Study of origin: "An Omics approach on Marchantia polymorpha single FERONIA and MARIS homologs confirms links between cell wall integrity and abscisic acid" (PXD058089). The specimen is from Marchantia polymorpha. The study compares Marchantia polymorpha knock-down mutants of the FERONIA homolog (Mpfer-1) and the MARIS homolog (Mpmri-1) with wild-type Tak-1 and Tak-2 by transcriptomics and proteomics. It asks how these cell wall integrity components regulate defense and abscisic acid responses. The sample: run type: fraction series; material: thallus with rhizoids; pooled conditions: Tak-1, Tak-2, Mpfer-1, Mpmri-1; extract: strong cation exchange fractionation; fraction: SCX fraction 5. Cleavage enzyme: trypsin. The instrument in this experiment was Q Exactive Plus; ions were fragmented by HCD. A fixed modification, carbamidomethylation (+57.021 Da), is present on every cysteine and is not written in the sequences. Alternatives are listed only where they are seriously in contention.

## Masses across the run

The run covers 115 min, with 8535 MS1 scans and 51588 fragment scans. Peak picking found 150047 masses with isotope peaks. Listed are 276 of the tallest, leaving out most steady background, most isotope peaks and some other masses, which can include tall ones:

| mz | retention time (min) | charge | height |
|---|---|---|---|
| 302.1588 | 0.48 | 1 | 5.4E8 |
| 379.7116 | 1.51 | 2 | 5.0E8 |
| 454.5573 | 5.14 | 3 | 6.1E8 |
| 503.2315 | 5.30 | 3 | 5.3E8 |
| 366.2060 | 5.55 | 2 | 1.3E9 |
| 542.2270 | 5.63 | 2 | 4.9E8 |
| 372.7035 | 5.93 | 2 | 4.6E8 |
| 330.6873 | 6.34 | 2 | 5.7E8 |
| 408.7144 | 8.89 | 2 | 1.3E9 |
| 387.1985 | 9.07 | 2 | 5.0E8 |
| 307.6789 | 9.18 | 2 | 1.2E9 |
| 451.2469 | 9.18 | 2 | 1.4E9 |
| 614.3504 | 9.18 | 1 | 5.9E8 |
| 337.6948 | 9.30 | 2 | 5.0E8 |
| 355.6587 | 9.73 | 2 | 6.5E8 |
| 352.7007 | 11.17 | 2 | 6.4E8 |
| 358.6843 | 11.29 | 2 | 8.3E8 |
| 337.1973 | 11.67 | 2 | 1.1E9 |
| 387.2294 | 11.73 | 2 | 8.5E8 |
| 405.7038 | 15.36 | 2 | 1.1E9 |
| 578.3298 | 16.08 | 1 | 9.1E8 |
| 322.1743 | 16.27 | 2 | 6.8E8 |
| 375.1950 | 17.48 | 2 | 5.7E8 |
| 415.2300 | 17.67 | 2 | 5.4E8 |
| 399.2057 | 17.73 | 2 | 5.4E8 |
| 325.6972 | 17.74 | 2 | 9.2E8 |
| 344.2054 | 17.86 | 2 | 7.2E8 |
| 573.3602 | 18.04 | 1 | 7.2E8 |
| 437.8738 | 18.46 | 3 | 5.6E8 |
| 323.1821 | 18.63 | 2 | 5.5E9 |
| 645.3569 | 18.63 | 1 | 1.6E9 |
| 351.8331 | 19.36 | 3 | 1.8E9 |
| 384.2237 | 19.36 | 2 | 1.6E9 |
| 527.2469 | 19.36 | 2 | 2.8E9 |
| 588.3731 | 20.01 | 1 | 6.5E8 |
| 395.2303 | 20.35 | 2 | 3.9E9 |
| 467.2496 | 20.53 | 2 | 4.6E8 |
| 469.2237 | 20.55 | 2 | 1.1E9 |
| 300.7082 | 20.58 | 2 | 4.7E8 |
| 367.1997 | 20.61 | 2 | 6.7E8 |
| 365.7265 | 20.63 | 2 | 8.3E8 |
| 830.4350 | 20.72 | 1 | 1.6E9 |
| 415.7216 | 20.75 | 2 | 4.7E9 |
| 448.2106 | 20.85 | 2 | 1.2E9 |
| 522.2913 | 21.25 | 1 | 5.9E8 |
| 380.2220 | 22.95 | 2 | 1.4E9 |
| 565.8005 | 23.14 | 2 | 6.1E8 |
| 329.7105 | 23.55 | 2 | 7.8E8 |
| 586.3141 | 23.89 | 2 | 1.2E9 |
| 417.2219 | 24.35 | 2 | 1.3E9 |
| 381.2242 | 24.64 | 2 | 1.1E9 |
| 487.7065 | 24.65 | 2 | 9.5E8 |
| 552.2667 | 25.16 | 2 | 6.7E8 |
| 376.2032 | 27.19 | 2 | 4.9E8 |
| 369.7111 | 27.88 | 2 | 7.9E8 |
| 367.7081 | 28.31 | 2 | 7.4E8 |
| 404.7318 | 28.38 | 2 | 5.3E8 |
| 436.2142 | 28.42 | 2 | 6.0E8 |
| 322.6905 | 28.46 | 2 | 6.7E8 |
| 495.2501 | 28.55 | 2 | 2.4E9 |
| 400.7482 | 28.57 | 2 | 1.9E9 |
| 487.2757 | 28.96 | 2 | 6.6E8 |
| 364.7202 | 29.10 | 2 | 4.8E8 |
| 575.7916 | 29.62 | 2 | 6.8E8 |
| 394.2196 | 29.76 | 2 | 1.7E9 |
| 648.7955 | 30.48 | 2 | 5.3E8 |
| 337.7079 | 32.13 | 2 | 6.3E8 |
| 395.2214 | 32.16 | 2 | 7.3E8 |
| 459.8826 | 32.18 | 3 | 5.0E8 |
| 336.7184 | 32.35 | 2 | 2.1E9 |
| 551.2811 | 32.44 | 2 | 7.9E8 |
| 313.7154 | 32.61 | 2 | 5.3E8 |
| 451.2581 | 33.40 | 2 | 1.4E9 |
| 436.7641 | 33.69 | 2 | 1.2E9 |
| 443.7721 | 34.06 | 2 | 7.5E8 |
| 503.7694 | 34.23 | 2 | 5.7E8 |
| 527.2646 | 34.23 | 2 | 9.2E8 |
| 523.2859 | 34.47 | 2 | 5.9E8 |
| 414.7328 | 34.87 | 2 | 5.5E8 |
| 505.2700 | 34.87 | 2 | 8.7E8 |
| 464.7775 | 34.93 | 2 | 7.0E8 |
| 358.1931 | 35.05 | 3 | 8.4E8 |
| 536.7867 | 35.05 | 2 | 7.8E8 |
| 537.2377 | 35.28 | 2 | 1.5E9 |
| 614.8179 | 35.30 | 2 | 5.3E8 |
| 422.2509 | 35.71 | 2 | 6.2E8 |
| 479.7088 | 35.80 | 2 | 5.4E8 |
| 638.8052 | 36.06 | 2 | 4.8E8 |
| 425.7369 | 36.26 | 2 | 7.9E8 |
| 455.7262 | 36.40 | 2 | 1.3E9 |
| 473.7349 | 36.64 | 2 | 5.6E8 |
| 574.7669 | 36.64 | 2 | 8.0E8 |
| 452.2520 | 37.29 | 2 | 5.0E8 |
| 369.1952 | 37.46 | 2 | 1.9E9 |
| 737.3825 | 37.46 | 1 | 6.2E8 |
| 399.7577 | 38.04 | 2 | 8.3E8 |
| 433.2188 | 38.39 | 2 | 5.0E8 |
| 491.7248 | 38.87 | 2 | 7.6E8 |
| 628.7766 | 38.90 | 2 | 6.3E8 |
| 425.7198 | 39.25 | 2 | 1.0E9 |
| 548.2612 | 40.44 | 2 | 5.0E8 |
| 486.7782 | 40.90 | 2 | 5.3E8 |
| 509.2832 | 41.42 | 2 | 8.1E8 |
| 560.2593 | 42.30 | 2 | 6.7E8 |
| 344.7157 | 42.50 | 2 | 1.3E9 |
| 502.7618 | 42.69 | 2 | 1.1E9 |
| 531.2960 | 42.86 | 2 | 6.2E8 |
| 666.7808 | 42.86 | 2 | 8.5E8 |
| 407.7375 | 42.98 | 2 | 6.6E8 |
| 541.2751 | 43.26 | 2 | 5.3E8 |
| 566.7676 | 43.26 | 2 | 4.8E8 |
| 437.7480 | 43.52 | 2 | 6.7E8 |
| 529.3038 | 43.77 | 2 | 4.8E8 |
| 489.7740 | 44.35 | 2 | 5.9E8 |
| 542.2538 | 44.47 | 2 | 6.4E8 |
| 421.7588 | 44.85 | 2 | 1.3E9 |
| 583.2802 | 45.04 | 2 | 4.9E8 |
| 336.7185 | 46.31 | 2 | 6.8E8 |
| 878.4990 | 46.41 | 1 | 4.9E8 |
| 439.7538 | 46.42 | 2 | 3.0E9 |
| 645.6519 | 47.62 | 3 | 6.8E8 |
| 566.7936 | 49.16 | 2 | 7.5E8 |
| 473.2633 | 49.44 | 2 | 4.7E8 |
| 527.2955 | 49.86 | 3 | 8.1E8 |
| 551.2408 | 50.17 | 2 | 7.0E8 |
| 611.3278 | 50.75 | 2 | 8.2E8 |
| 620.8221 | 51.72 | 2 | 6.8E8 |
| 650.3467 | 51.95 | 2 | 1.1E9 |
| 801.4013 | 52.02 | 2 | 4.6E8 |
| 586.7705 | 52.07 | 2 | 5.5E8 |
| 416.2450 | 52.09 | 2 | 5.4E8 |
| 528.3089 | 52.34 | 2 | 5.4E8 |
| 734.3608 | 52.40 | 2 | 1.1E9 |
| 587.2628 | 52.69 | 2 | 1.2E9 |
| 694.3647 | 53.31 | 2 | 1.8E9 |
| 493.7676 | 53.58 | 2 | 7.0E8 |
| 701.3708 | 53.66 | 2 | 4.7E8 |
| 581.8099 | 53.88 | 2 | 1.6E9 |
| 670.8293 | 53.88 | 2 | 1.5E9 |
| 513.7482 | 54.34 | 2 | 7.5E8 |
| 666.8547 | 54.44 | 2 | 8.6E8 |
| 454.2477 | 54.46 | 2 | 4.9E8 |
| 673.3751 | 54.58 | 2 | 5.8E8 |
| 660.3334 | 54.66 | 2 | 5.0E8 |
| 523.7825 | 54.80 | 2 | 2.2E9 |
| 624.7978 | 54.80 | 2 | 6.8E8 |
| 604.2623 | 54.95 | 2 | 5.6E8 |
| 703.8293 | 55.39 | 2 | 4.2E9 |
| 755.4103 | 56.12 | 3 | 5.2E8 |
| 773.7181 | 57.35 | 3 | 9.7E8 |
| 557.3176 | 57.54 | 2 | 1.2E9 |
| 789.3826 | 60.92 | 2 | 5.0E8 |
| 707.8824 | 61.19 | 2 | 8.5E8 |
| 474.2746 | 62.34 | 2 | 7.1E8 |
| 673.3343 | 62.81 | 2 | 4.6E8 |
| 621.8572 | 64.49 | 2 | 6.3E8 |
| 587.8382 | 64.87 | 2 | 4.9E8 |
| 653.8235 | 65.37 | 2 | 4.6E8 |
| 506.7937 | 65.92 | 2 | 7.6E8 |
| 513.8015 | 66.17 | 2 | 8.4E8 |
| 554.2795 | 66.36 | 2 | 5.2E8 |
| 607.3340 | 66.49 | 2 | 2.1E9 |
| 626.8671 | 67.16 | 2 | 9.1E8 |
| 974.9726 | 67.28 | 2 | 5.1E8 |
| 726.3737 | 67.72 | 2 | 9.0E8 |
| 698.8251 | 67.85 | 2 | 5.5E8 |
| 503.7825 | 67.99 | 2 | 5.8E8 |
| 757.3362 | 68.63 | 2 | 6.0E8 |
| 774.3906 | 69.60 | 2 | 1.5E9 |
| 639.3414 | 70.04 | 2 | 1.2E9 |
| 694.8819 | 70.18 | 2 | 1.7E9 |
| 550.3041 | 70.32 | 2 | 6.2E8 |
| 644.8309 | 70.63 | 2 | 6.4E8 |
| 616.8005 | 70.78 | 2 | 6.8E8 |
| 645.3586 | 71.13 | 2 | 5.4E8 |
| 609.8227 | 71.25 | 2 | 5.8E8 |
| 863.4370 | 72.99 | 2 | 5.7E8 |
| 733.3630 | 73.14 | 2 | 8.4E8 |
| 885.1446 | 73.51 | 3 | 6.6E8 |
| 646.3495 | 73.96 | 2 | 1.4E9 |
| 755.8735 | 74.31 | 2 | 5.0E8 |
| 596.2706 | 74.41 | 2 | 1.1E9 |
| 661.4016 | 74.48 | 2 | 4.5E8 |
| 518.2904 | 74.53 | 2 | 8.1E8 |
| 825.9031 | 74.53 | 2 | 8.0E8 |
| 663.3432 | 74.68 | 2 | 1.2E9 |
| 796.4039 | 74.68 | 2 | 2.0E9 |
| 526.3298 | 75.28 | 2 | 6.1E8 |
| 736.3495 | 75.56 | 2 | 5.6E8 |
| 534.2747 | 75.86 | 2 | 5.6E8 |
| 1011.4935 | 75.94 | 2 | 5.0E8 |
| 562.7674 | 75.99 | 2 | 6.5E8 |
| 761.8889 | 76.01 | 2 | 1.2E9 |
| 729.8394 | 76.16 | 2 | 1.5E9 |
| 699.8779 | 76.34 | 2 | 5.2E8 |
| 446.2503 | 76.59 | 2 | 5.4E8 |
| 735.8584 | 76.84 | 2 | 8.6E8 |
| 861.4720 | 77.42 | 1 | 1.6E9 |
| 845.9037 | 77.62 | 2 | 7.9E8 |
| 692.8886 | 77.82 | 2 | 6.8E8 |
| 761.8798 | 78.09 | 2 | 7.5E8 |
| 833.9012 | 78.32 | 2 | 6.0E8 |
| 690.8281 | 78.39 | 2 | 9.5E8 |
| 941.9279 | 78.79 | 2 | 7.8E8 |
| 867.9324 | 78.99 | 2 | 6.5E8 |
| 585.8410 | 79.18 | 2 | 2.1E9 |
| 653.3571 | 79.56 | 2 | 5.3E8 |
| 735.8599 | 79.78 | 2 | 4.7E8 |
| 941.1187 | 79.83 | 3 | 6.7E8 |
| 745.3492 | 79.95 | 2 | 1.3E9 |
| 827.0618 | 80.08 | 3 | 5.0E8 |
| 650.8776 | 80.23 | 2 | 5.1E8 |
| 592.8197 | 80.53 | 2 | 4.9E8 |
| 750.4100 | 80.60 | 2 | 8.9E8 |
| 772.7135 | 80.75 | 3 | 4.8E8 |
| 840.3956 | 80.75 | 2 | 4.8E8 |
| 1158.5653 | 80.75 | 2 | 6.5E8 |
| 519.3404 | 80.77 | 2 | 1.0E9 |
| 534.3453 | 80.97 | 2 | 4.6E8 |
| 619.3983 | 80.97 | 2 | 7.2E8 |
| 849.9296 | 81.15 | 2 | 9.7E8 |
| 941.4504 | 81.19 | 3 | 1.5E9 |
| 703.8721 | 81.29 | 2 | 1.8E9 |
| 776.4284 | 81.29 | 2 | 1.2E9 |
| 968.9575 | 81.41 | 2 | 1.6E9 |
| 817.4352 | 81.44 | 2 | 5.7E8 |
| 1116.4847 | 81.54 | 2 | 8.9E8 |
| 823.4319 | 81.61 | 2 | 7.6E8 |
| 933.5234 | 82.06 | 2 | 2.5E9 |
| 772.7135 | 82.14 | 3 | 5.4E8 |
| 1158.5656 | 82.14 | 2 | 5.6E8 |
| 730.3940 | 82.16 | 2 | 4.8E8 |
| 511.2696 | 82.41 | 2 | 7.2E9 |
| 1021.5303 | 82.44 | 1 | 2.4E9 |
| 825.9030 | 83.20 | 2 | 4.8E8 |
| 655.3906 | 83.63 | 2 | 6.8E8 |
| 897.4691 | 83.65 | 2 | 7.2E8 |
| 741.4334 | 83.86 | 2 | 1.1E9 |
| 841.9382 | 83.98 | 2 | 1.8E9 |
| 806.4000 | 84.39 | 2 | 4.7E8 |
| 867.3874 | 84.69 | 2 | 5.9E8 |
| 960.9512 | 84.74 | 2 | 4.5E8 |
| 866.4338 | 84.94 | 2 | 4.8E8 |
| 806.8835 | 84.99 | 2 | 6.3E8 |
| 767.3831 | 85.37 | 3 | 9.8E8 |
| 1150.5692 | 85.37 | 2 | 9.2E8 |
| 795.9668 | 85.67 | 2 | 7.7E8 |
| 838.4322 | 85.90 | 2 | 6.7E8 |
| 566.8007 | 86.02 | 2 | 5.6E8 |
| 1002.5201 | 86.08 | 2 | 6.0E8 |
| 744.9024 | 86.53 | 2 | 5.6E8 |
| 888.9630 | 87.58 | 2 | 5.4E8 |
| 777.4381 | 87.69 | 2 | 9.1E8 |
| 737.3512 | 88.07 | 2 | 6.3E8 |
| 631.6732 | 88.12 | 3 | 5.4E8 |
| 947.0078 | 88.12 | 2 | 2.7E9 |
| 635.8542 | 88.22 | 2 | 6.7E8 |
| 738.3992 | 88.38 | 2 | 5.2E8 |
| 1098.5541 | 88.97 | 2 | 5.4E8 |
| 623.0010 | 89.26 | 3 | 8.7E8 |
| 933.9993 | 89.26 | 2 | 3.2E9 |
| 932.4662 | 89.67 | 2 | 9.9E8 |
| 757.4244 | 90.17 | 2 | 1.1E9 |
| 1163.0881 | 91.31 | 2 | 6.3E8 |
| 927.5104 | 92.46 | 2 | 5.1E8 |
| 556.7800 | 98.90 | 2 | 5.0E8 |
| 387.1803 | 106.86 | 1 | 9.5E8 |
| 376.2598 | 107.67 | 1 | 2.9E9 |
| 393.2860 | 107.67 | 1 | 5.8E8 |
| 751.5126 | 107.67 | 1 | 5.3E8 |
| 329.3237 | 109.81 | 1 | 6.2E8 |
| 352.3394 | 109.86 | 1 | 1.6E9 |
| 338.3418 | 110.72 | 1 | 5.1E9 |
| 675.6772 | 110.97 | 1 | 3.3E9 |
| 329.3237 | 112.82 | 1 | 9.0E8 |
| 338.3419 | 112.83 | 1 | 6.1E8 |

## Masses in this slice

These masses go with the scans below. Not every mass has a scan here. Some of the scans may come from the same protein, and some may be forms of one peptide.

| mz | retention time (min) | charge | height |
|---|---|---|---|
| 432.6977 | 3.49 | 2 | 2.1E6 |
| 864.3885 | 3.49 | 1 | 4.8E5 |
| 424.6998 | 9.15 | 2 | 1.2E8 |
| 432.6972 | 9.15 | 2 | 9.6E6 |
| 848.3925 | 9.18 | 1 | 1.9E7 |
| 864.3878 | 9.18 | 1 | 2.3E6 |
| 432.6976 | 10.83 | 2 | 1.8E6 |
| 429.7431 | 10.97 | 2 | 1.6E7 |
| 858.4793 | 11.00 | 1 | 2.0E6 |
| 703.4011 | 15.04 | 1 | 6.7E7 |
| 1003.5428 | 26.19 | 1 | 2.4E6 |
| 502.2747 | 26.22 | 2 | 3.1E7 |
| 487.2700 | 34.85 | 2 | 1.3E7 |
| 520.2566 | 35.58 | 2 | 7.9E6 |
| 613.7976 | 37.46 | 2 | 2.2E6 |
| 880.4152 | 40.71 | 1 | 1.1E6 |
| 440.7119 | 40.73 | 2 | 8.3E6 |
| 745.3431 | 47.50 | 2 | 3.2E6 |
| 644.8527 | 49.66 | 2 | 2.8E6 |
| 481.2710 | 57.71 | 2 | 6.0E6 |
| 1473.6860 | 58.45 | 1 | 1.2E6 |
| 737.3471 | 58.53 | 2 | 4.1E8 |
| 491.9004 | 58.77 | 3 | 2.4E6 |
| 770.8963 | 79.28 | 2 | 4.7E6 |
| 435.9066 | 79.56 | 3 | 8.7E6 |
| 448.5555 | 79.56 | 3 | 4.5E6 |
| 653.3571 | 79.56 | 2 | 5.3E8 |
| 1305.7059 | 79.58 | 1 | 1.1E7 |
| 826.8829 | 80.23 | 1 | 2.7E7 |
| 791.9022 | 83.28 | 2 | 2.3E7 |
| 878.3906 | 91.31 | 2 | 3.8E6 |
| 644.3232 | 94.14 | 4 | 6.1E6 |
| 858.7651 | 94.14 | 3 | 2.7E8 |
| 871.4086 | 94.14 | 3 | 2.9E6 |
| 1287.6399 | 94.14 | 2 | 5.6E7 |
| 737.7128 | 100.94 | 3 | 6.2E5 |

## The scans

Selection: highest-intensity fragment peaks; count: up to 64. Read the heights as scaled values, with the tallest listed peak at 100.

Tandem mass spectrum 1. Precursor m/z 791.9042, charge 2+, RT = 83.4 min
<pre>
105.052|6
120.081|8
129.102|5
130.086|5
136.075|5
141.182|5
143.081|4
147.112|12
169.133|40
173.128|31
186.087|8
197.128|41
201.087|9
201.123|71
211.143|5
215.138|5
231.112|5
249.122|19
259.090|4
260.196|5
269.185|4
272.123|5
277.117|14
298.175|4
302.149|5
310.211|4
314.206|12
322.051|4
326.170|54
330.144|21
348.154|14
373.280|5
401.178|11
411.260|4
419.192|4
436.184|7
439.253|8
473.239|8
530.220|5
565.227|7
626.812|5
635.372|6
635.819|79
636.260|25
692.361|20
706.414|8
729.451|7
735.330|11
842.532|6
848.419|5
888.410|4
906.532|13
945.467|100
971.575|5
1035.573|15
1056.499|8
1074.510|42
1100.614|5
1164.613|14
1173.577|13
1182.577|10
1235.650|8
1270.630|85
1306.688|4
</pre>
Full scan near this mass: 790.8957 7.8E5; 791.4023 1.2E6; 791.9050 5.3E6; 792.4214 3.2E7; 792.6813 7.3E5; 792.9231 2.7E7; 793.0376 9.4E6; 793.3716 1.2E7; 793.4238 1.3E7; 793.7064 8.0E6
Match: EFAAEEISSM[+15.9949]VLIK
Confidence: near certain
Explained peaks:
330.144	b3-H2O
249.122	a2
1035.573	y9
277.117	b2
348.154	b3
1164.613	y10
906.532	y8
147.112	y1
401.178	b4-H2O
1235.650	y11
706.414	y6
120.081	imm F
729.451	y7-CH4SO
842.532	y8-CH4SO
530.220	b5-H2O
1100.614	y10-CH4SO
971.575	y9-CH4SO
130.086	y1-NH3
260.196	y2
373.280	y3
129.102	y1-H2O
1306.688	y12
419.192	b4

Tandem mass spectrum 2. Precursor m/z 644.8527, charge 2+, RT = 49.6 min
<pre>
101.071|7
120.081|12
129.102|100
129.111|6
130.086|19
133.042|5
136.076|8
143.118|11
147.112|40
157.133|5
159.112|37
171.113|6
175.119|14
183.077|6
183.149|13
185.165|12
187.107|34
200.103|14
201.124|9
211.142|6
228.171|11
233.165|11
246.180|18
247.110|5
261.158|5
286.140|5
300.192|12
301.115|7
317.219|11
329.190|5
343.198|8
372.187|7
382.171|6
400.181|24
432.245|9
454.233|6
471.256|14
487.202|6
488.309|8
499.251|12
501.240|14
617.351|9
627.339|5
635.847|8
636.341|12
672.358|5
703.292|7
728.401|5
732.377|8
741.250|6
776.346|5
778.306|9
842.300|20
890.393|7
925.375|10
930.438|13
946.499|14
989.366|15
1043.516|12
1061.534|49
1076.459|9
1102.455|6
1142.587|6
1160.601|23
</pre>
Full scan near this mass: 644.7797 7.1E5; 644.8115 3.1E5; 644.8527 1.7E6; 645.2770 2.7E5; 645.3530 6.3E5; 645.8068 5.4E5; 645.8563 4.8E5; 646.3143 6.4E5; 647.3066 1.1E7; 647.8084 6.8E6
Match: KVDTLDEELVK
Confidence: near certain
Explained peaks:
129.102	y1-H2O
1061.534	y9
147.112	y1
1160.601	y10
130.086	y1-NH3
246.180	y2
946.499	y8
930.438	b8
1043.516	b9
636.341	prec-NH3^2
228.171	b2
617.351	y5
343.198	b3
732.377	y6
488.309	y4
635.847	prec-H2O^2
487.202	internal LDEE
1142.587	b10
211.142	b2-NH3
672.358	b6

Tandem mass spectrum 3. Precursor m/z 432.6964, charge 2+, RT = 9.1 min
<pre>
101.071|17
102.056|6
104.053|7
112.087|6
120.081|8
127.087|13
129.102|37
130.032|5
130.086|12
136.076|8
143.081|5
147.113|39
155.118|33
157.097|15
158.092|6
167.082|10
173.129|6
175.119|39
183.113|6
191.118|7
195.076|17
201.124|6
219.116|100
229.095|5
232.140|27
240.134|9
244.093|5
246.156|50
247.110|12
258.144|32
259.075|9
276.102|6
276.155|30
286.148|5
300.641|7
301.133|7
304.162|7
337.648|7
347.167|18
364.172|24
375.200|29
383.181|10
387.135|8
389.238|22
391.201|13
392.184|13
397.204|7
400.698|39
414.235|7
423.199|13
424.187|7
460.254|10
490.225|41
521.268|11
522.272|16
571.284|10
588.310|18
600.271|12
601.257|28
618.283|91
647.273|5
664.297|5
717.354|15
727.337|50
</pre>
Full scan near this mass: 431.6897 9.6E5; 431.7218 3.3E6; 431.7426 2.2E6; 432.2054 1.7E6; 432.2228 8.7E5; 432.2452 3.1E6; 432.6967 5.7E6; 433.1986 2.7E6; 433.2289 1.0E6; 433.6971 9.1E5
Match: M[+15.9949]VQDAER
Confidence: near certain
Explained peaks:
219.116	a2
618.283	y5
490.225	y4
175.119	y1
400.698	prec-CH4SO^2
375.200	y3
601.257	y5-NH3
101.071	imm Q
717.354	y6
600.271	y5-H2O
247.110	b2
304.162	y2
300.641	y5-H2O^2
424.187	prec-NH3^2
104.053	imm M
301.133	y5-NH3^2
183.113	b2-CH4SO
102.056	imm E
112.087	imm R-NH3
158.092	y1-NH3
286.148	y2-H2O

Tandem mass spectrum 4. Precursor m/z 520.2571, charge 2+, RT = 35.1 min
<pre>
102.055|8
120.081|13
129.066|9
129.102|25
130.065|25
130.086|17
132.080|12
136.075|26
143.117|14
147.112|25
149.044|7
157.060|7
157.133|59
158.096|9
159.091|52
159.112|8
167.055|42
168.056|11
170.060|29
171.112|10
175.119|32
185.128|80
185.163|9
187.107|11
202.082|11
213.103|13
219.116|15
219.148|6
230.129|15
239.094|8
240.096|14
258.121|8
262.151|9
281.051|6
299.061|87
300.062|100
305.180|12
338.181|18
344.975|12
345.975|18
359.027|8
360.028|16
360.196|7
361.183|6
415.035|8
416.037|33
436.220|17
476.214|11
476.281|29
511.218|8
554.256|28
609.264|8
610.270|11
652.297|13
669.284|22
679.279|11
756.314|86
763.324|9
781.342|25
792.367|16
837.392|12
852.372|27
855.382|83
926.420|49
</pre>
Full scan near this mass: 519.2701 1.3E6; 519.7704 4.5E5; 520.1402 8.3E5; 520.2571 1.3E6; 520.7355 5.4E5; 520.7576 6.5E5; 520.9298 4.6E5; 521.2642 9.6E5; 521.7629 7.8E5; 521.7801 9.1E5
Match: IAVSDSEYR
Confidence: near certain
Explained peaks:
756.314	y6
855.382	y7
185.128	b2
157.133	a2
926.420	y8
175.119	y1
554.256	y4
136.075	imm Y
669.284	y5
338.181	y2
102.055	imm E

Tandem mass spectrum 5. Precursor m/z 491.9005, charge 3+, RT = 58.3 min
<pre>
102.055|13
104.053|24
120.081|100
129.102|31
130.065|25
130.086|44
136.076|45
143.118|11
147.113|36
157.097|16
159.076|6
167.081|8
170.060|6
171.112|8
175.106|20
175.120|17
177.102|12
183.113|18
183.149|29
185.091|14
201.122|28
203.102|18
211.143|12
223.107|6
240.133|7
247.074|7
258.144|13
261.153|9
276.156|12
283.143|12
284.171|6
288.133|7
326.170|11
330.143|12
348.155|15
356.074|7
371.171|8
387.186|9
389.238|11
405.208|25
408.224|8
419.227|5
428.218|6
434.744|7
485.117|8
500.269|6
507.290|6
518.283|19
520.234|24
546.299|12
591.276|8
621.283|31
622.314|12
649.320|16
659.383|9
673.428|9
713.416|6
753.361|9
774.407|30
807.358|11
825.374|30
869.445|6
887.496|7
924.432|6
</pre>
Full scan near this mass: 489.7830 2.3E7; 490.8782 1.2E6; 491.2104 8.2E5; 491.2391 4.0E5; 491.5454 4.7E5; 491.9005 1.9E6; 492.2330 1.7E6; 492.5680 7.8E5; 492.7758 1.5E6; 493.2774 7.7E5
Match: TTPSYVGFTDTER
Confidence: near certain
Explained peaks:
120.081	imm F
136.076	imm Y
621.283	y5
825.374	y7
405.208	y3
520.234	y4
175.106	a2
203.102	b2
175.120	y1
649.320	b6
348.155	internal PSY
185.091	b2-H2O
102.055	imm E
330.143	internal PSY-H2O
807.358	y7-H2O
387.186	b4
924.432	y8
Further peaks fit a co-eluting peptide: EVMDVFNK (2+, m/z 491.24): y1 147.113, y2 261.153, y3 408.224, y4 507.290, y5 622.314, y6 753.361

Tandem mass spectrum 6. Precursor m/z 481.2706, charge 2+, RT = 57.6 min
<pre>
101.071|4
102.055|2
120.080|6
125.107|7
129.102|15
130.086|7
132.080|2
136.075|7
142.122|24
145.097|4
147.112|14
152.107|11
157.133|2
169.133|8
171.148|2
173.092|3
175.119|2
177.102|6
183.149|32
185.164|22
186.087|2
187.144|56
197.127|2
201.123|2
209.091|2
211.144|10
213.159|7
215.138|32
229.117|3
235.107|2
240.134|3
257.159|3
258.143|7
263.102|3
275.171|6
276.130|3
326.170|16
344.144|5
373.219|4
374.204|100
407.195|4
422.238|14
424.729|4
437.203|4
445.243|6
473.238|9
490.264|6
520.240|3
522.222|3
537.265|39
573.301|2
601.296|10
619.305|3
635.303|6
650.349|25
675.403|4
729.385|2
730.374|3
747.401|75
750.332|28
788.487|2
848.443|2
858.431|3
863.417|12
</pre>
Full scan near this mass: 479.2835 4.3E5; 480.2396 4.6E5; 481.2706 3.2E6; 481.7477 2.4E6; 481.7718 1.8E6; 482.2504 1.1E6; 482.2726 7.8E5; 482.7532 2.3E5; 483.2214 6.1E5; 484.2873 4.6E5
Match: LTPIDFQK
Confidence: near certain
Explained peaks:
374.204	y6^2
747.401	y6
187.144	a2
537.265	y4
183.149	internal PI-CO
215.138	b2
650.349	y5
326.170	internal PID
129.102	y1-H2O
422.238	y3
147.112	y1
211.144	internal PI
601.296	internal PIDFQ
473.238	internal PIDF
258.143	y2-NH3
130.086	y1-NH3
275.171	y2
120.080	imm F
424.729	y7^2
101.071	imm Q
229.117	internal ID
257.159	y2-H2O
520.240	y4-NH3
263.102	internal DF
730.374	y6-NH3
848.443	y7
197.127	b2-H2O
201.123	internal ID-CO
235.107	internal DF-CO
729.385	y6-H2O
Further peaks fit a co-eluting peptide: VLDLDMEK (2+, m/z 481.75): b2 213.159, y3 407.195, y4 522.222, y5 635.303, y6 750.332, y7 863.417

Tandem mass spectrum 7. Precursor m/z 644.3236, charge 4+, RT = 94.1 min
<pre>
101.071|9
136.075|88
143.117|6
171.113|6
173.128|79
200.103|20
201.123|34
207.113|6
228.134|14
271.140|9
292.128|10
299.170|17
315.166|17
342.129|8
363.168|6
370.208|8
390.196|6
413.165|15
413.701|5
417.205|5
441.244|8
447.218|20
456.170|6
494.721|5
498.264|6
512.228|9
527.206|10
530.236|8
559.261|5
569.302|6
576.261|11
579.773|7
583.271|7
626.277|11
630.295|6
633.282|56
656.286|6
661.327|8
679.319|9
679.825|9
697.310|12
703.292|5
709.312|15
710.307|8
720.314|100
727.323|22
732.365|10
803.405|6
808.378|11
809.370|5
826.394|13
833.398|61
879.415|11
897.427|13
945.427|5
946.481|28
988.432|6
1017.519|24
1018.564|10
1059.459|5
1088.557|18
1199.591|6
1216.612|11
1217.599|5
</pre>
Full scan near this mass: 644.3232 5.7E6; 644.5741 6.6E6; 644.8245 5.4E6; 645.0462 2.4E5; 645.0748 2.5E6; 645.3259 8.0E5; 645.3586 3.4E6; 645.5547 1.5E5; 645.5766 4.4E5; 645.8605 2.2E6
Match: SINPDEAVAYGAAVQAAILSGEGNEK
Confidence: near certain
Explained peaks:
720.314	y7
136.075	imm Y
173.128	a2
833.398	y8
633.282	y6
201.123	b2
946.481	y9
1017.519	y10
727.323	b7
447.218	y4
200.103	internal QA
1088.557	y11
299.170	internal AVQ
315.166	b3
709.312	b7-H2O
413.165	internal PDEA
228.134	internal IN
897.427	b9
826.394	b8
576.261	y5
1216.612	y12
808.378	b8-H2O
879.415	b9-H2O
292.128	internal AYG
101.071	imm Q
271.140	internal QAA
342.129	internal PDE
370.208	internal AAVQ
583.271	internal PDEAVA
656.286	b6
171.113	internal AV
1199.591	y12-NH3
456.170	internal NPDE
390.196	y3
143.117	internal AV-CO
363.168	internal AYGA
703.292	y7-NH3
809.370	b8-NH3
417.205	y8^2

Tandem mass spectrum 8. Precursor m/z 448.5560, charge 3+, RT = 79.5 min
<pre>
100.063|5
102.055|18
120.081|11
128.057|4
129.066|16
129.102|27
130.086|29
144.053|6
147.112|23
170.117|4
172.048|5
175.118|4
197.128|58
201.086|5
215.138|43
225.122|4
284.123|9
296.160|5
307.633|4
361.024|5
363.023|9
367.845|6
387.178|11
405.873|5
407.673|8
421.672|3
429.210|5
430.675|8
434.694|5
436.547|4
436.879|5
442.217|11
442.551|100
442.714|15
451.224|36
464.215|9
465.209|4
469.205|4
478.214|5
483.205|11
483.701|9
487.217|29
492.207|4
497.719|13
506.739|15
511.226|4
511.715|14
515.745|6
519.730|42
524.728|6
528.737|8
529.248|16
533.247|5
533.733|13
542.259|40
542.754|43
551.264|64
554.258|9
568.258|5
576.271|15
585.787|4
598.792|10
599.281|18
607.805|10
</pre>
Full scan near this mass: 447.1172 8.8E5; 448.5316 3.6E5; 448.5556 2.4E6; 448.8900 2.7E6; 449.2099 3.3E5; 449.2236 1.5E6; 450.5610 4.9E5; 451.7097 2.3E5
Match: none found

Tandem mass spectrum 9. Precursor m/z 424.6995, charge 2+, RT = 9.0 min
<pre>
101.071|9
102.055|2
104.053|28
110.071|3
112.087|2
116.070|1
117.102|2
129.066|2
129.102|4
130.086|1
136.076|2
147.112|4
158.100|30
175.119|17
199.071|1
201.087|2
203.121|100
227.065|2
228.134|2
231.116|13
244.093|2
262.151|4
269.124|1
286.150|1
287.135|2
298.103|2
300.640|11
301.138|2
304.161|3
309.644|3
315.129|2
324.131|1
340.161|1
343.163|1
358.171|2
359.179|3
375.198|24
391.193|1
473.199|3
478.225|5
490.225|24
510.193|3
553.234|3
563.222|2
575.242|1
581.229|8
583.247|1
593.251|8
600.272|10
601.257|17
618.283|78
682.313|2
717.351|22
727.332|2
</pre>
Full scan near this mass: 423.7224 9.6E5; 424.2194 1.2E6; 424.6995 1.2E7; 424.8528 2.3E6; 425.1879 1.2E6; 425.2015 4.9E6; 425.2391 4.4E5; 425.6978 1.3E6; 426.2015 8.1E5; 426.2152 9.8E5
Compared with scan 3, this peptide measures about 15.99 Da lighter. Shared peaks include scan 3's y1, y2, y3, y4, y5 and y6. Shifted by that mass: scan 3's b2 to 231.116.
Match: MVQDAER
Confidence: near certain
Explained peaks:
203.121	a2
618.283	y5
104.053	imm M
490.225	y4
375.198	y3
717.351	y6
601.257	y5-NH3
175.119	y1
231.116	b2
300.640	y5-H2O^2
600.272	y5-H2O
101.071	imm Q
309.644	y5^2
304.161	y2
473.199	y4-NH3
228.134	internal VQ
102.055	imm E
244.093	internal QD
201.087	internal AE
287.135	y2-NH3
315.129	internal QDA
112.087	imm R-NH3
358.171	y3-NH3
286.150	y2-H2O
343.163	internal VQD

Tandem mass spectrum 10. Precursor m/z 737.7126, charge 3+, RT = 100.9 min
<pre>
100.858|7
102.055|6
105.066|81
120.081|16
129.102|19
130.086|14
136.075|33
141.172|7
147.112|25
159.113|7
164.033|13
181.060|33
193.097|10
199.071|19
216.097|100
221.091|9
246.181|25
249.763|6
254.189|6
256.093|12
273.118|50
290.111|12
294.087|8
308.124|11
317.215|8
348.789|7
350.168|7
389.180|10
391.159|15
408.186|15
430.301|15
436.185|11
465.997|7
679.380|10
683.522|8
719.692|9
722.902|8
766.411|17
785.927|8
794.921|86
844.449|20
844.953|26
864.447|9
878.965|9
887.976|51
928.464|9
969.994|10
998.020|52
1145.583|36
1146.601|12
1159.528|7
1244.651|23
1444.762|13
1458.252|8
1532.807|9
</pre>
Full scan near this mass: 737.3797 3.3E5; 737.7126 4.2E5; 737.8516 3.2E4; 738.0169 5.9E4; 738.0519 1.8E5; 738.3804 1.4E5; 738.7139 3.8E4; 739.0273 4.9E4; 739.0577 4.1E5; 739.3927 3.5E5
Match: not identified

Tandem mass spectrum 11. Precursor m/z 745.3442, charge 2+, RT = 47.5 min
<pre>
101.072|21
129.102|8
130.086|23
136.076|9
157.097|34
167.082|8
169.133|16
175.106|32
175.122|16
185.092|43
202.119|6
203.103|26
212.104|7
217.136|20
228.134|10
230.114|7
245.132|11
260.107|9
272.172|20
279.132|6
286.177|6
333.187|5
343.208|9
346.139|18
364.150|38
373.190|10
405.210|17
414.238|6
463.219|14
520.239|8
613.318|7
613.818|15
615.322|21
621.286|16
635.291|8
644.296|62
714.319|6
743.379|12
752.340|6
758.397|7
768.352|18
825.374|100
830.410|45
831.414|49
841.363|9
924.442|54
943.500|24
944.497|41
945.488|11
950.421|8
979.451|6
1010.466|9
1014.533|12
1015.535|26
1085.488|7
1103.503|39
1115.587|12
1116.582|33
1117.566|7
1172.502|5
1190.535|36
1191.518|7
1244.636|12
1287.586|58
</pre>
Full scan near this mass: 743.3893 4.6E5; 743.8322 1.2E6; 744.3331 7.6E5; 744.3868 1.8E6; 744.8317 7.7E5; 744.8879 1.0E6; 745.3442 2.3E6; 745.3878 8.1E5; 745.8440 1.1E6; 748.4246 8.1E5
Match: no peptide assigned

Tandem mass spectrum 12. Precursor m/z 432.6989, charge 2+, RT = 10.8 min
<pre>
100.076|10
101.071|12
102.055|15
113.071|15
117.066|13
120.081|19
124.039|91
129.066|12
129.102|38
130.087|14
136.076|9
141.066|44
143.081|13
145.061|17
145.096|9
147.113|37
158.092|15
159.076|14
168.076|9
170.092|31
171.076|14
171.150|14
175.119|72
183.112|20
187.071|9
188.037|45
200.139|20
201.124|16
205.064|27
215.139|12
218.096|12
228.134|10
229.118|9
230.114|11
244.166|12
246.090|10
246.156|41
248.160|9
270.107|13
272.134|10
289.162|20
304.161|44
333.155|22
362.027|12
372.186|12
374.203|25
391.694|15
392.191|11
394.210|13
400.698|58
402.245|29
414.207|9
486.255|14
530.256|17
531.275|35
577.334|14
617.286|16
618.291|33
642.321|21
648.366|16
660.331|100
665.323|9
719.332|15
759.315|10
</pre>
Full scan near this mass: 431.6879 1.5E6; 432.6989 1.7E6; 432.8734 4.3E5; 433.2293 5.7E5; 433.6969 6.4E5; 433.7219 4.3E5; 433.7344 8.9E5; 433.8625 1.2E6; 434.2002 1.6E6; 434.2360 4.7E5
Match: GM[+15.9949]EELNR
Confidence: likely
Explained peaks:
660.331	y5
175.119	y1
400.698	prec-CH4SO^2
141.066	b2-CH4SO
402.245	y3
205.064	b2
642.321	y5-H2O
289.162	y2
102.055	imm E
158.092	y1-NH3
270.107	b3-CH4SO
272.134	y2-NH3

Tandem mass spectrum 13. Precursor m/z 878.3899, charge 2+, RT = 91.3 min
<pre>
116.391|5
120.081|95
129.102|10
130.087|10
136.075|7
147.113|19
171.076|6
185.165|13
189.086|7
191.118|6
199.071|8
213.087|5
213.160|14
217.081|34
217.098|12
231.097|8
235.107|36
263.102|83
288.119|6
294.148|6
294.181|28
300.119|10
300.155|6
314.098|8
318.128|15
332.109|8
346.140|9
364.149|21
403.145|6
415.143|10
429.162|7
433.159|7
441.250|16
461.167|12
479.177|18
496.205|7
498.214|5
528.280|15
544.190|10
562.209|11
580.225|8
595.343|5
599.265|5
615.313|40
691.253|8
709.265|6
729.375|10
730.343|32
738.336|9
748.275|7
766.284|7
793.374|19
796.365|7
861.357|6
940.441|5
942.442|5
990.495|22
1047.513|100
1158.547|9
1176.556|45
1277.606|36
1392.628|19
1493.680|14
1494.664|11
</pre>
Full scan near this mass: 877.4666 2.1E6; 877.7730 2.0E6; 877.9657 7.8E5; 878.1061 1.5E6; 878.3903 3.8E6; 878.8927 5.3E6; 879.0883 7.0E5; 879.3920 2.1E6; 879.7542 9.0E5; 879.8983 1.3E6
Match: FDTDTEGIFDSSFFK
Confidence: near certain
Explained peaks:
1047.513	y9
120.081	imm F
263.102	b2
1176.556	y10
615.313	y5
1277.606	y11
235.107	a2
217.081	internal DT
730.343	y6
294.181	y2
990.495	y8
364.149	b3
1392.628	y12
147.113	y1
479.177	b4
441.250	y3
528.280	y4
318.128	internal TDT
1493.680	y13
461.167	b4-H2O
562.209	b5-H2O
300.119	internal TDT-H2O
129.102	y1-H2O
130.087	y1-NH3
738.336	y13-H2O^2
1158.547	y10-H2O
346.140	b3-H2O
580.225	b5
332.109	internal DTD
231.097	internal TE
314.098	internal DTD-H2O
691.253	b6-H2O
199.071	internal DT-H2O
189.086	internal DT-CO
748.275	b7-H2O
433.159	internal DTDT
766.284	b7
300.155	internal EGI
709.265	b6
288.119	internal TEG
861.357	b8-H2O
403.145	internal DTEG
213.087	internal TE-H2O

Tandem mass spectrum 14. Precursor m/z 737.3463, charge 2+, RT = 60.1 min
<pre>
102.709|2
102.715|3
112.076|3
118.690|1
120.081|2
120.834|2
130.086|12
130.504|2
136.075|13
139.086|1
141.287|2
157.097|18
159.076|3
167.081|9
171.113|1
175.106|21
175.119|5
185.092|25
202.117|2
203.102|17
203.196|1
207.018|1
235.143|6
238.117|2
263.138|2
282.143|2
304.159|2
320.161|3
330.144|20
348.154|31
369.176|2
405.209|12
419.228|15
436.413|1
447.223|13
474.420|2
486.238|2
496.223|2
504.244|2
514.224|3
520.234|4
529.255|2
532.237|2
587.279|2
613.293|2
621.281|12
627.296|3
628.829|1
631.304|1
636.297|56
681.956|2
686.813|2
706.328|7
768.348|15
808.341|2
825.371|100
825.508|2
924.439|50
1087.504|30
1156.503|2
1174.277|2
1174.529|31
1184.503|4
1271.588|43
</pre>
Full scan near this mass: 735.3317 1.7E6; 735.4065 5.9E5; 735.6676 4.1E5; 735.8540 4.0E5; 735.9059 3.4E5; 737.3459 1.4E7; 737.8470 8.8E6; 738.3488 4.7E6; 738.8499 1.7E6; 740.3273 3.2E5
The same neutral mass as scan 5, in a different charge state, but 2 min later. The peaks in common include that scan's b2, y1, y3, y4, y5, y7 and y8.
Match: TTPSYVGFTDTER
Confidence: near certain
Explained peaks:
825.371	y7
636.297	y11^2
924.439	y8
1271.588	y11
348.154	internal PSY
1174.529	y10
1087.504	y9
185.092	b2-H2O
175.106	a2
330.144	internal PSY-H2O
157.097	internal VG
203.102	b2
768.348	y6
447.223	internal PSYV
136.075	imm Y
405.209	y3
621.281	y5
235.143	internal YV-CO
175.119	y1
520.234	y4
320.161	internal YVG
627.296	y11-H2O^2
504.244	internal PSYVG
808.341	y7-NH3
263.138	internal YV
369.176	b4-H2O
120.081	imm F
532.237	b5-H2O
304.159	y2
282.143	b3-H2O
686.813	y12^2
631.304	b6-H2O

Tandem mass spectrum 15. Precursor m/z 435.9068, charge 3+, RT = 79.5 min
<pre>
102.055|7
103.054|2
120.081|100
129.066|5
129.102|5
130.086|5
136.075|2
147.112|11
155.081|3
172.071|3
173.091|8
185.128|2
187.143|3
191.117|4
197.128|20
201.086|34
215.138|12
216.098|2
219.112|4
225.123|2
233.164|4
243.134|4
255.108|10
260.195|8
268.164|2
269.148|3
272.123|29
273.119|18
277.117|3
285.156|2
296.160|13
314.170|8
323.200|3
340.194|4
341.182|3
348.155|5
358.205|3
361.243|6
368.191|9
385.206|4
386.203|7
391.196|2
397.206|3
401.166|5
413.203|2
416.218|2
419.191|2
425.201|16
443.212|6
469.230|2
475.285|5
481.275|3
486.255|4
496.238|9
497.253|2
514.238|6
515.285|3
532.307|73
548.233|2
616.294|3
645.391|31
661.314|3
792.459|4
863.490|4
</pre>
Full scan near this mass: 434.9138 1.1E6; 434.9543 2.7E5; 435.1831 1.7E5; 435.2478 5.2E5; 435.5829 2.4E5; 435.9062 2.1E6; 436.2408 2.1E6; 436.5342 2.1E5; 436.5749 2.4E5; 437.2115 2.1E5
Match: EIAEAFLGNTIK
Confidence: near certain
Explained peaks:
120.081	imm F
532.307	y5
201.086	internal AE
645.391	y6
272.123	internal AEA
273.119	internal GNT
425.201	b4-H2O
296.160	b3-H2O
215.138	a2
147.112	y1
255.108	internal GNT-H2O
496.238	b5-H2O
260.195	y2
173.091	internal AE-CO
314.170	b3
102.055	a1
386.203	internal LGNT
443.212	b4
361.243	y3
129.102	y1-H2O
130.086	y1-NH3
348.155	internal EAF
475.285	y4
792.459	y7
243.134	b2
863.490	y8
219.112	internal AF
191.117	internal AF-CO
385.206	internal IAEA
515.285	y5-NH3
172.071	internal GN
323.200	y6^2
661.314	b6
225.123	b2-H2O
285.156	internal LGN
216.098	internal NT
185.128	internal IA
419.191	internal AEAF

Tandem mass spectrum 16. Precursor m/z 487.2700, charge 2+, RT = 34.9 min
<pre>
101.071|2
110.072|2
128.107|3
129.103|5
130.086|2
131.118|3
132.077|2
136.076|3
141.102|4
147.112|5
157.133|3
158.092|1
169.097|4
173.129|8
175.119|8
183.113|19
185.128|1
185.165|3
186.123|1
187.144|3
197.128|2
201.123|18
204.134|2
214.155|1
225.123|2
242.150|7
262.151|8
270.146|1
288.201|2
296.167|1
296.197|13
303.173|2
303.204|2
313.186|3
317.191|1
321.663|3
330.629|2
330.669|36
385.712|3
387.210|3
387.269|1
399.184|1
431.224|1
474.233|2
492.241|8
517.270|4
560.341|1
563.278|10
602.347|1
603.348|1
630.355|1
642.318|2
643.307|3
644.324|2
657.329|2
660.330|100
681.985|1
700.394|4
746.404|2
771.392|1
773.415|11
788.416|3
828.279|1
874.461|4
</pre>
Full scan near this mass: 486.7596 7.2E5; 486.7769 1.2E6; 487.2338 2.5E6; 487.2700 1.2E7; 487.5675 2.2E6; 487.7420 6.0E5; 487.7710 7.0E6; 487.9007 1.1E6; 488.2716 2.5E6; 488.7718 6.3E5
Match: VTIPATESR
Confidence: near certain
Explained peaks:
660.330	y6
330.669	y6^2
183.113	b2-H2O
201.123	b2
296.197	b3-H2O
773.415	y7
563.278	y5
175.119	y1
492.241	y4
173.129	a2
262.151	y2
169.097	internal PA
874.461	y8
141.102	internal PA-CO
321.663	y6-H2O^2
387.210	y7^2
643.307	y6-NH3
642.318	y6-H2O
474.233	y4-H2O
399.184	internal PATE
270.146	internal PAT
158.092	y1-NH3

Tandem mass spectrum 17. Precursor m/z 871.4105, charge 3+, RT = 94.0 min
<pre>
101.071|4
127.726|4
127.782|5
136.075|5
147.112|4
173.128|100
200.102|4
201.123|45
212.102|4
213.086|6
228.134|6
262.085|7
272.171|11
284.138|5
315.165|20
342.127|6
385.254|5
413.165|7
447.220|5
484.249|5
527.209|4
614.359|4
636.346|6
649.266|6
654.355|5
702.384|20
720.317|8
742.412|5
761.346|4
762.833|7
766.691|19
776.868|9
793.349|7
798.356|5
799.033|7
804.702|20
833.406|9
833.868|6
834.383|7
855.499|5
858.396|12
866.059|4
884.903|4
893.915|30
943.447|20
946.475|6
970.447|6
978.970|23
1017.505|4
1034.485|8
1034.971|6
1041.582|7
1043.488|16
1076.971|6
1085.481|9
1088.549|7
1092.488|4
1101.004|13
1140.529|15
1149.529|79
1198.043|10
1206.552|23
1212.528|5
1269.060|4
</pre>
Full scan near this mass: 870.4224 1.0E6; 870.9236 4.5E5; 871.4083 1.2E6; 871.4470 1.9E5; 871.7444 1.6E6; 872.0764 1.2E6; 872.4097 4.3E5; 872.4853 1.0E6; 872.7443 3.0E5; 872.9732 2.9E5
Match: not identified

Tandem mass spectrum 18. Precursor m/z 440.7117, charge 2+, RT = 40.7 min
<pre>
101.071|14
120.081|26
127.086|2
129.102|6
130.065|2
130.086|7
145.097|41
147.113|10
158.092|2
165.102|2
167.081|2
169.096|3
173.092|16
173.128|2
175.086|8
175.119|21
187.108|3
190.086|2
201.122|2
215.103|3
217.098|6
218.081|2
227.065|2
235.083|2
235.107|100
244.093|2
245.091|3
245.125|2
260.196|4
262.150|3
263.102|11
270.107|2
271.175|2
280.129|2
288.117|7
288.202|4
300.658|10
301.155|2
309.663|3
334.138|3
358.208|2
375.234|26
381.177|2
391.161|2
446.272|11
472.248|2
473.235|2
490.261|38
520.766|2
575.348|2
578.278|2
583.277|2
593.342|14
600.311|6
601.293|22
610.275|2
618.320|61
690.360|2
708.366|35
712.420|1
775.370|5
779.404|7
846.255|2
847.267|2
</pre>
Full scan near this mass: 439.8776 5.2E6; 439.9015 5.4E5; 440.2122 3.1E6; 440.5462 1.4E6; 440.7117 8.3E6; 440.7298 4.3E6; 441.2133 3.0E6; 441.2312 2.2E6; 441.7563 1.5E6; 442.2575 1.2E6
Match: DFQDSIR
Confidence: near certain
Explained peaks:
235.107	a2
618.320	y5
490.261	y4
375.234	y3
120.081	imm F
601.293	y5-NH3
175.119	y1
101.071	imm Q
263.102	b2
300.658	y5-H2O^2
600.311	y5-H2O
288.202	y2
245.091	b2-H2O
309.663	y5^2
158.092	y1-NH3
358.208	y3-NH3
244.093	internal QD
201.122	internal SI
473.235	y4-NH3
391.161	b3
472.248	y4-H2O
173.128	internal SI-CO
271.175	y2-NH3

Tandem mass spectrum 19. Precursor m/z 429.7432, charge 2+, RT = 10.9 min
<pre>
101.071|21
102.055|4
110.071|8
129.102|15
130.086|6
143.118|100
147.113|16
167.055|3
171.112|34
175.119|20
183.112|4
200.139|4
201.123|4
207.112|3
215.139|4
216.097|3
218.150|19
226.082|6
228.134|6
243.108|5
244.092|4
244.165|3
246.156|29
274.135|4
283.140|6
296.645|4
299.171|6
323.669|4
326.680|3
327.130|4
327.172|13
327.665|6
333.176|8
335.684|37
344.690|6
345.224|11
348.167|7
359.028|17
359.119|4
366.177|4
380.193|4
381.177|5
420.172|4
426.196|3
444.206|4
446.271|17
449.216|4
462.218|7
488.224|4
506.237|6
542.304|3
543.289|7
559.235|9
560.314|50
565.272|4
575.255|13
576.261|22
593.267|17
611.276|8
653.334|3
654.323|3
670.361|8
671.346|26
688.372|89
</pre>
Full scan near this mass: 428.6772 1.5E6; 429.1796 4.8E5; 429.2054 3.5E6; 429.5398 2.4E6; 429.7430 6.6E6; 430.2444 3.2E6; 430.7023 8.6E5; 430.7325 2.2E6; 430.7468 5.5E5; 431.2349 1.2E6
Match: AVQNTVAR
Confidence: near certain
Explained peaks:
143.118	a2
688.372	y6
560.314	y5
335.684	y6-H2O^2
171.112	b2
246.156	y2
671.346	y6-NH3
101.071	imm Q
175.119	y1
446.271	y4
345.224	y3
670.361	y6-H2O
543.289	y5-NH3
299.171	b3
344.690	y6^2
228.134	internal VQ
243.108	internal QN
183.112	internal TV-H2O
201.123	internal TV
200.139	internal VQ-CO
542.304	y5-H2O
216.097	internal NT

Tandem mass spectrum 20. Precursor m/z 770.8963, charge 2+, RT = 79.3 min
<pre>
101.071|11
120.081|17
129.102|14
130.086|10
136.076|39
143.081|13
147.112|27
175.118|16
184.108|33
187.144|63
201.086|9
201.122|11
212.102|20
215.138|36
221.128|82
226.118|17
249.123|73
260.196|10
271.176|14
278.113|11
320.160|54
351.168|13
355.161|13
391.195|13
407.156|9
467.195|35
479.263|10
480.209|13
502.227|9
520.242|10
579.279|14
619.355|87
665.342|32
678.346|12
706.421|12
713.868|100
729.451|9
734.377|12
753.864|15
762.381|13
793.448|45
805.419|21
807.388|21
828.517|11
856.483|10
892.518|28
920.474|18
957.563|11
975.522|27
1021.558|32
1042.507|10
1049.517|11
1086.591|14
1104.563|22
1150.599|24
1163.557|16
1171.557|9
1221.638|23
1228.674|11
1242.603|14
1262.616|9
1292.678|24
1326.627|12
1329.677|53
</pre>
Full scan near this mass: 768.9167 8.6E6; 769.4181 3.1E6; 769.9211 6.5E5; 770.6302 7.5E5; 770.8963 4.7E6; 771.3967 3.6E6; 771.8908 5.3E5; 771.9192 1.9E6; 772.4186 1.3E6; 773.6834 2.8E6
Match: TFAAEEVSSM[+15.9949]VLIK
Confidence: very likely
Explained peaks:
221.128	a2
249.123	b2
320.160	b3
793.448	y7
1021.558	y9
892.518	y8
147.112	y1
1292.678	y12
1150.599	y10
1221.638	y11
120.081	imm F
129.102	y1-H2O
391.195	b4
762.381	prec-NH3^2
706.421	y6
828.517	y8-CH4SO
957.563	y9-CH4SO
1228.674	y12-CH4SO
260.196	y2
520.242	b5
130.086	y1-NH3
729.451	y7-CH4SO
502.227	b5-H2O
Further peaks fit a co-eluting peptide: TLYNELEVVEGM[+15.9949]K (2+, m/z 770.88): b2 215.138, y3 351.168, y4 480.209, y5 579.279, y6 678.346, y7 807.388, y8 920.474, y9 1049.517, y10 1163.557, y11 1326.627

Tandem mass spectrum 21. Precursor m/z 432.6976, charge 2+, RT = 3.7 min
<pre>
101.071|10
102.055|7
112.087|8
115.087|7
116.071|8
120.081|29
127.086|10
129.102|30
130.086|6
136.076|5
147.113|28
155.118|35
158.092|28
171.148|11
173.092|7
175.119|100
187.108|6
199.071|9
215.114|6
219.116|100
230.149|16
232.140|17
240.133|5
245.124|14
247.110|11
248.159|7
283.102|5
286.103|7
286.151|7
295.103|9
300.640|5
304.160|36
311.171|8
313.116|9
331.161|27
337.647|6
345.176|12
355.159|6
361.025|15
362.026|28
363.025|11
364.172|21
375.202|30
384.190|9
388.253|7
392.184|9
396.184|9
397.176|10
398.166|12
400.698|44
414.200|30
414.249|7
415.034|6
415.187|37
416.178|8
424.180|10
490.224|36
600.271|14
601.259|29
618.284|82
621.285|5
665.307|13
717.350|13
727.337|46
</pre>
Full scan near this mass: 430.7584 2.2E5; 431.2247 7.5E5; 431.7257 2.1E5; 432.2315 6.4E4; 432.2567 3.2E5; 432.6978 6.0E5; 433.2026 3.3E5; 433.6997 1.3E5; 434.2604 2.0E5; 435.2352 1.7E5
The same precursor as scan 3, but 5 min earlier. The peaks in common include that scan's b2, y1, y2, y3, y4, y5 and y6.
Match: M[+15.9949]VQDAER
Confidence: near certain
Explained peaks:
175.119	y1
219.116	a2
618.284	y5
400.698	prec-CH4SO^2
490.224	y4
304.160	y2
375.202	y3
414.200	internal VQDA
601.259	y5-NH3
158.092	y1-NH3
600.271	y5-H2O
717.350	y6
247.110	b2
424.180	prec-NH3^2
101.071	imm Q
311.171	b3-CH4SO
112.087	imm R-NH3
102.055	imm E
286.151	y2-H2O
300.640	y5-H2O^2

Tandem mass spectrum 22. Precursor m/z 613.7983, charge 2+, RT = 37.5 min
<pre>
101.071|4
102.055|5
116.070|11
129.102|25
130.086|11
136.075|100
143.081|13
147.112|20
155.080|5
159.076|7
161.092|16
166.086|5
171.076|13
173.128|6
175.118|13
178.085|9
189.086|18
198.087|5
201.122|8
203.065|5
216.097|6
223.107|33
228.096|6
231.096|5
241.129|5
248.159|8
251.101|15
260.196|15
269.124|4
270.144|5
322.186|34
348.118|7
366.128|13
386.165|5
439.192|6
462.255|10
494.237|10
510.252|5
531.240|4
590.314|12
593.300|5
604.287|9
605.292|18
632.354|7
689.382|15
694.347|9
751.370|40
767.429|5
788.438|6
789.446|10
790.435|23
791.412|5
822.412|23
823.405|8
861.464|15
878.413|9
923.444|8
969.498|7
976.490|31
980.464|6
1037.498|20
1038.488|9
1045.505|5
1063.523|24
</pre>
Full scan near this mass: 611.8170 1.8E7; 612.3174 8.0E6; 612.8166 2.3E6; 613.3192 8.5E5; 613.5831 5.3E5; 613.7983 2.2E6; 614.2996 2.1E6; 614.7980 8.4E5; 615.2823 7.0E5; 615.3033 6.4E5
Match: YSDATVQSDIK
Confidence: near certain
Explained peaks:
136.075	imm Y
223.107	a2
976.490	y9
129.102	y1-H2O
1063.523	y10
790.435	y7
147.112	y1
861.464	y8
251.101	b2
260.196	y2
689.382	y6
366.128	b3
590.314	y5
130.086	y1-NH3
462.255	y4
201.122	internal TV
348.118	b3-H2O
173.128	internal TV-CO
216.097	internal QS
1045.505	y10-H2O
203.065	internal SD
198.087	internal QS-H2O
101.071	imm Q

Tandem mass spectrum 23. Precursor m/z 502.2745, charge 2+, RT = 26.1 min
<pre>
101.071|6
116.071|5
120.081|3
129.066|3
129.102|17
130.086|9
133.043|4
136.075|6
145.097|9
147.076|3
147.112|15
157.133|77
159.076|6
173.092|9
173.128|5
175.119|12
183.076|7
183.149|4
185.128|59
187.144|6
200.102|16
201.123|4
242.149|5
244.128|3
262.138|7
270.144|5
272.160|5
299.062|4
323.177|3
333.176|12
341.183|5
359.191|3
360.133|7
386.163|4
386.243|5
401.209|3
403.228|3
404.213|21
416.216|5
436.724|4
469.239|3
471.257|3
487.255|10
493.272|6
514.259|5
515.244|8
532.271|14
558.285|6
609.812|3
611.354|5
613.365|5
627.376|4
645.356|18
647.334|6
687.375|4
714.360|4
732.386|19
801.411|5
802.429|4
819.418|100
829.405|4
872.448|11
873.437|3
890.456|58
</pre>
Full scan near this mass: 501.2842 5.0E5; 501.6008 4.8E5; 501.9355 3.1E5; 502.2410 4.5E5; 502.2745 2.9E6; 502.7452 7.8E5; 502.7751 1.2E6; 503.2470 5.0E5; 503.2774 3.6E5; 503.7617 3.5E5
Match: IASSLQAADK
Confidence: near certain
Explained peaks:
819.418	y8
157.133	a2
185.128	b2
890.456	y9
404.213	y4
732.386	y7
645.356	y6
129.102	y1-H2O
200.102	internal QA
147.112	y1
532.271	y5
333.176	y3
872.448	y9-H2O
130.086	y1-NH3
515.244	y5-NH3
262.138	y2
101.071	imm Q
493.272	prec-H2O^2
159.076	internal AS
242.149	internal LQ
416.216	internal SSLQ
514.259	y5-H2O
341.183	b4-H2O
272.160	b3
173.128	internal SL-CO
801.411	y8-H2O
386.163	internal QAAD
436.724	y9-H2O^2
201.123	internal SL
401.209	y8-H2O^2
359.191	b4
244.128	y2-H2O
323.177	y6^2

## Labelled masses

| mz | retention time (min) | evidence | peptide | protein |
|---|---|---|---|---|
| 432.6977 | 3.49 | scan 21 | M[+15.9949]VQDAER | a variant or close relative of Uncharacterized protein (A0A176VKF2) |
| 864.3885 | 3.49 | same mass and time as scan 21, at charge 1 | M[+15.9949]VQDAER | a variant or close relative of Uncharacterized protein (A0A176VKF2) |
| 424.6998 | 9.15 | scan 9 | MVQDAER | a variant or close relative of Uncharacterized protein (A0A176VKF2) |
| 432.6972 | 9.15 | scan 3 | M[+15.9949]VQDAER | a variant or close relative of Uncharacterized protein (A0A176VKF2) |
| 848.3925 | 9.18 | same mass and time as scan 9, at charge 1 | MVQDAER | a variant or close relative of Uncharacterized protein (A0A176VKF2) |
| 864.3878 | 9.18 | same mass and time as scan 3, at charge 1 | M[+15.9949]VQDAER | a variant or close relative of Uncharacterized protein (A0A176VKF2) |
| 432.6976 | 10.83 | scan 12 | GM[+15.9949]EELNR (uncertain) | Ubiquitin-activating enzyme E1 C-terminal domain-containing protein (A0A176VYH8), if the peptide is right |
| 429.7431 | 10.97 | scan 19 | AVQNTVAR | Ubiquitin-activating enzyme E1 C-terminal domain-containing protein (A0A176VYH8) |
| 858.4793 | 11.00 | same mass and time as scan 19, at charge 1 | AVQNTVAR | Ubiquitin-activating enzyme E1 C-terminal domain-containing protein (A0A176VYH8) |
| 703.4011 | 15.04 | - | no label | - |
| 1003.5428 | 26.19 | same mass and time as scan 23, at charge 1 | IASSLQAADK | a variant or close relative of Uncharacterized protein (A0A176VKF2) |
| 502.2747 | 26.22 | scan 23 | IASSLQAADK | a variant or close relative of Uncharacterized protein (A0A176VKF2) |
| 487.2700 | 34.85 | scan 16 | VTIPATESR | Ubiquitin-activating enzyme E1 C-terminal domain-containing protein (A0A176VYH8) |
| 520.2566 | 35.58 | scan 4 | IAVSDSEYR | Ubiquitin-activating enzyme E1 C-terminal domain-containing protein (A0A176VYH8) |
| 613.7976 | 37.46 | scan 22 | YSDATVQSDIK | a variant or close relative of Uncharacterized protein (A0A176VKF2) |
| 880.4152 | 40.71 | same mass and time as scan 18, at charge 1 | DFQDSIR | Ubiquitin-activating enzyme E1 C-terminal domain-containing protein (A0A176VYH8) |
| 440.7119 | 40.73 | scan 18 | DFQDSIR | Ubiquitin-activating enzyme E1 C-terminal domain-containing protein (A0A176VYH8) |
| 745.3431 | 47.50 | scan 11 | no label | - |
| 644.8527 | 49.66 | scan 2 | KVDTLDEELVK | Ubiquitin-activating enzyme E1 C-terminal domain-containing protein (A0A176VYH8) |
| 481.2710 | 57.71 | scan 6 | LTPIDFQK | Ubiquitin-activating enzyme E1 C-terminal domain-containing protein (A0A176VYH8) |
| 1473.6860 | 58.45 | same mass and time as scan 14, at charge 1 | TTPSYVGFTDTER | Uncharacterized protein (A0A176VKF2) |
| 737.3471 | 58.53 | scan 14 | TTPSYVGFTDTER | Uncharacterized protein (A0A176VKF2) |
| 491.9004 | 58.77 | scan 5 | TTPSYVGFTDTER | Uncharacterized protein (A0A176VKF2) |
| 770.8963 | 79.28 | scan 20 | TFAAEEVSSM[+15.9949]VLIK | Uncharacterized protein (A0A176VKF2) |
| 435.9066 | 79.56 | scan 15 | EIAEAFLGNTIK | Uncharacterized protein (A0A176VKF2) |
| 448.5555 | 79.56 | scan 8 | no label | - |
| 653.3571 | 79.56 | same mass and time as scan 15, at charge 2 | EIAEAFLGNTIK | Uncharacterized protein (A0A176VKF2) |
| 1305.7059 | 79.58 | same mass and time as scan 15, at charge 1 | EIAEAFLGNTIK | Uncharacterized protein (A0A176VKF2) |
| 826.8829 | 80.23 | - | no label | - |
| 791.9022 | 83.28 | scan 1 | EFAAEEISSM[+15.9949]VLIK | a variant or close relative of Uncharacterized protein (A0A176VKF2) |
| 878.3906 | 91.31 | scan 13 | FDTDTEGIFDSSFFK | Ubiquitin-activating enzyme E1 C-terminal domain-containing protein (A0A176VYH8) |
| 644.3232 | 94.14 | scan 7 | SINPDEAVAYGAAVQAAILSGEGNEK | Uncharacterized protein (A0A176VKF2) |
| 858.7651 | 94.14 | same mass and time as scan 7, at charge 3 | SINPDEAVAYGAAVQAAILSGEGNEK | Uncharacterized protein (A0A176VKF2) |
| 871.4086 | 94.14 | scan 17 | no label | - |
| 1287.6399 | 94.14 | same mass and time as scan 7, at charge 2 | SINPDEAVAYGAAVQAAILSGEGNEK | Uncharacterized protein (A0A176VKF2) |
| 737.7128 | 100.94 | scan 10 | no label | - |

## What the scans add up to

- Scans 1, 3, 5, 7, 9, 14, 15, 20, 21, 22 and 23: 8 peptides of Uncharacterized protein (AXG93_3506s1130, A0A176VKF2) or of its close relatives.
- Scans 2, 4, 6, 13, 16, 18 and 19: 7 peptides of Ubiquitin-activating enzyme E1 C-terminal domain-containing protein (AXG93_2036s1040, A0A176VYH8). These scans cover residues 413-423, 589-603, 709-715, 845-853, 892-899, 989-996 and 1072-1080 of its 1105 residues. Scan 12 may belong here too.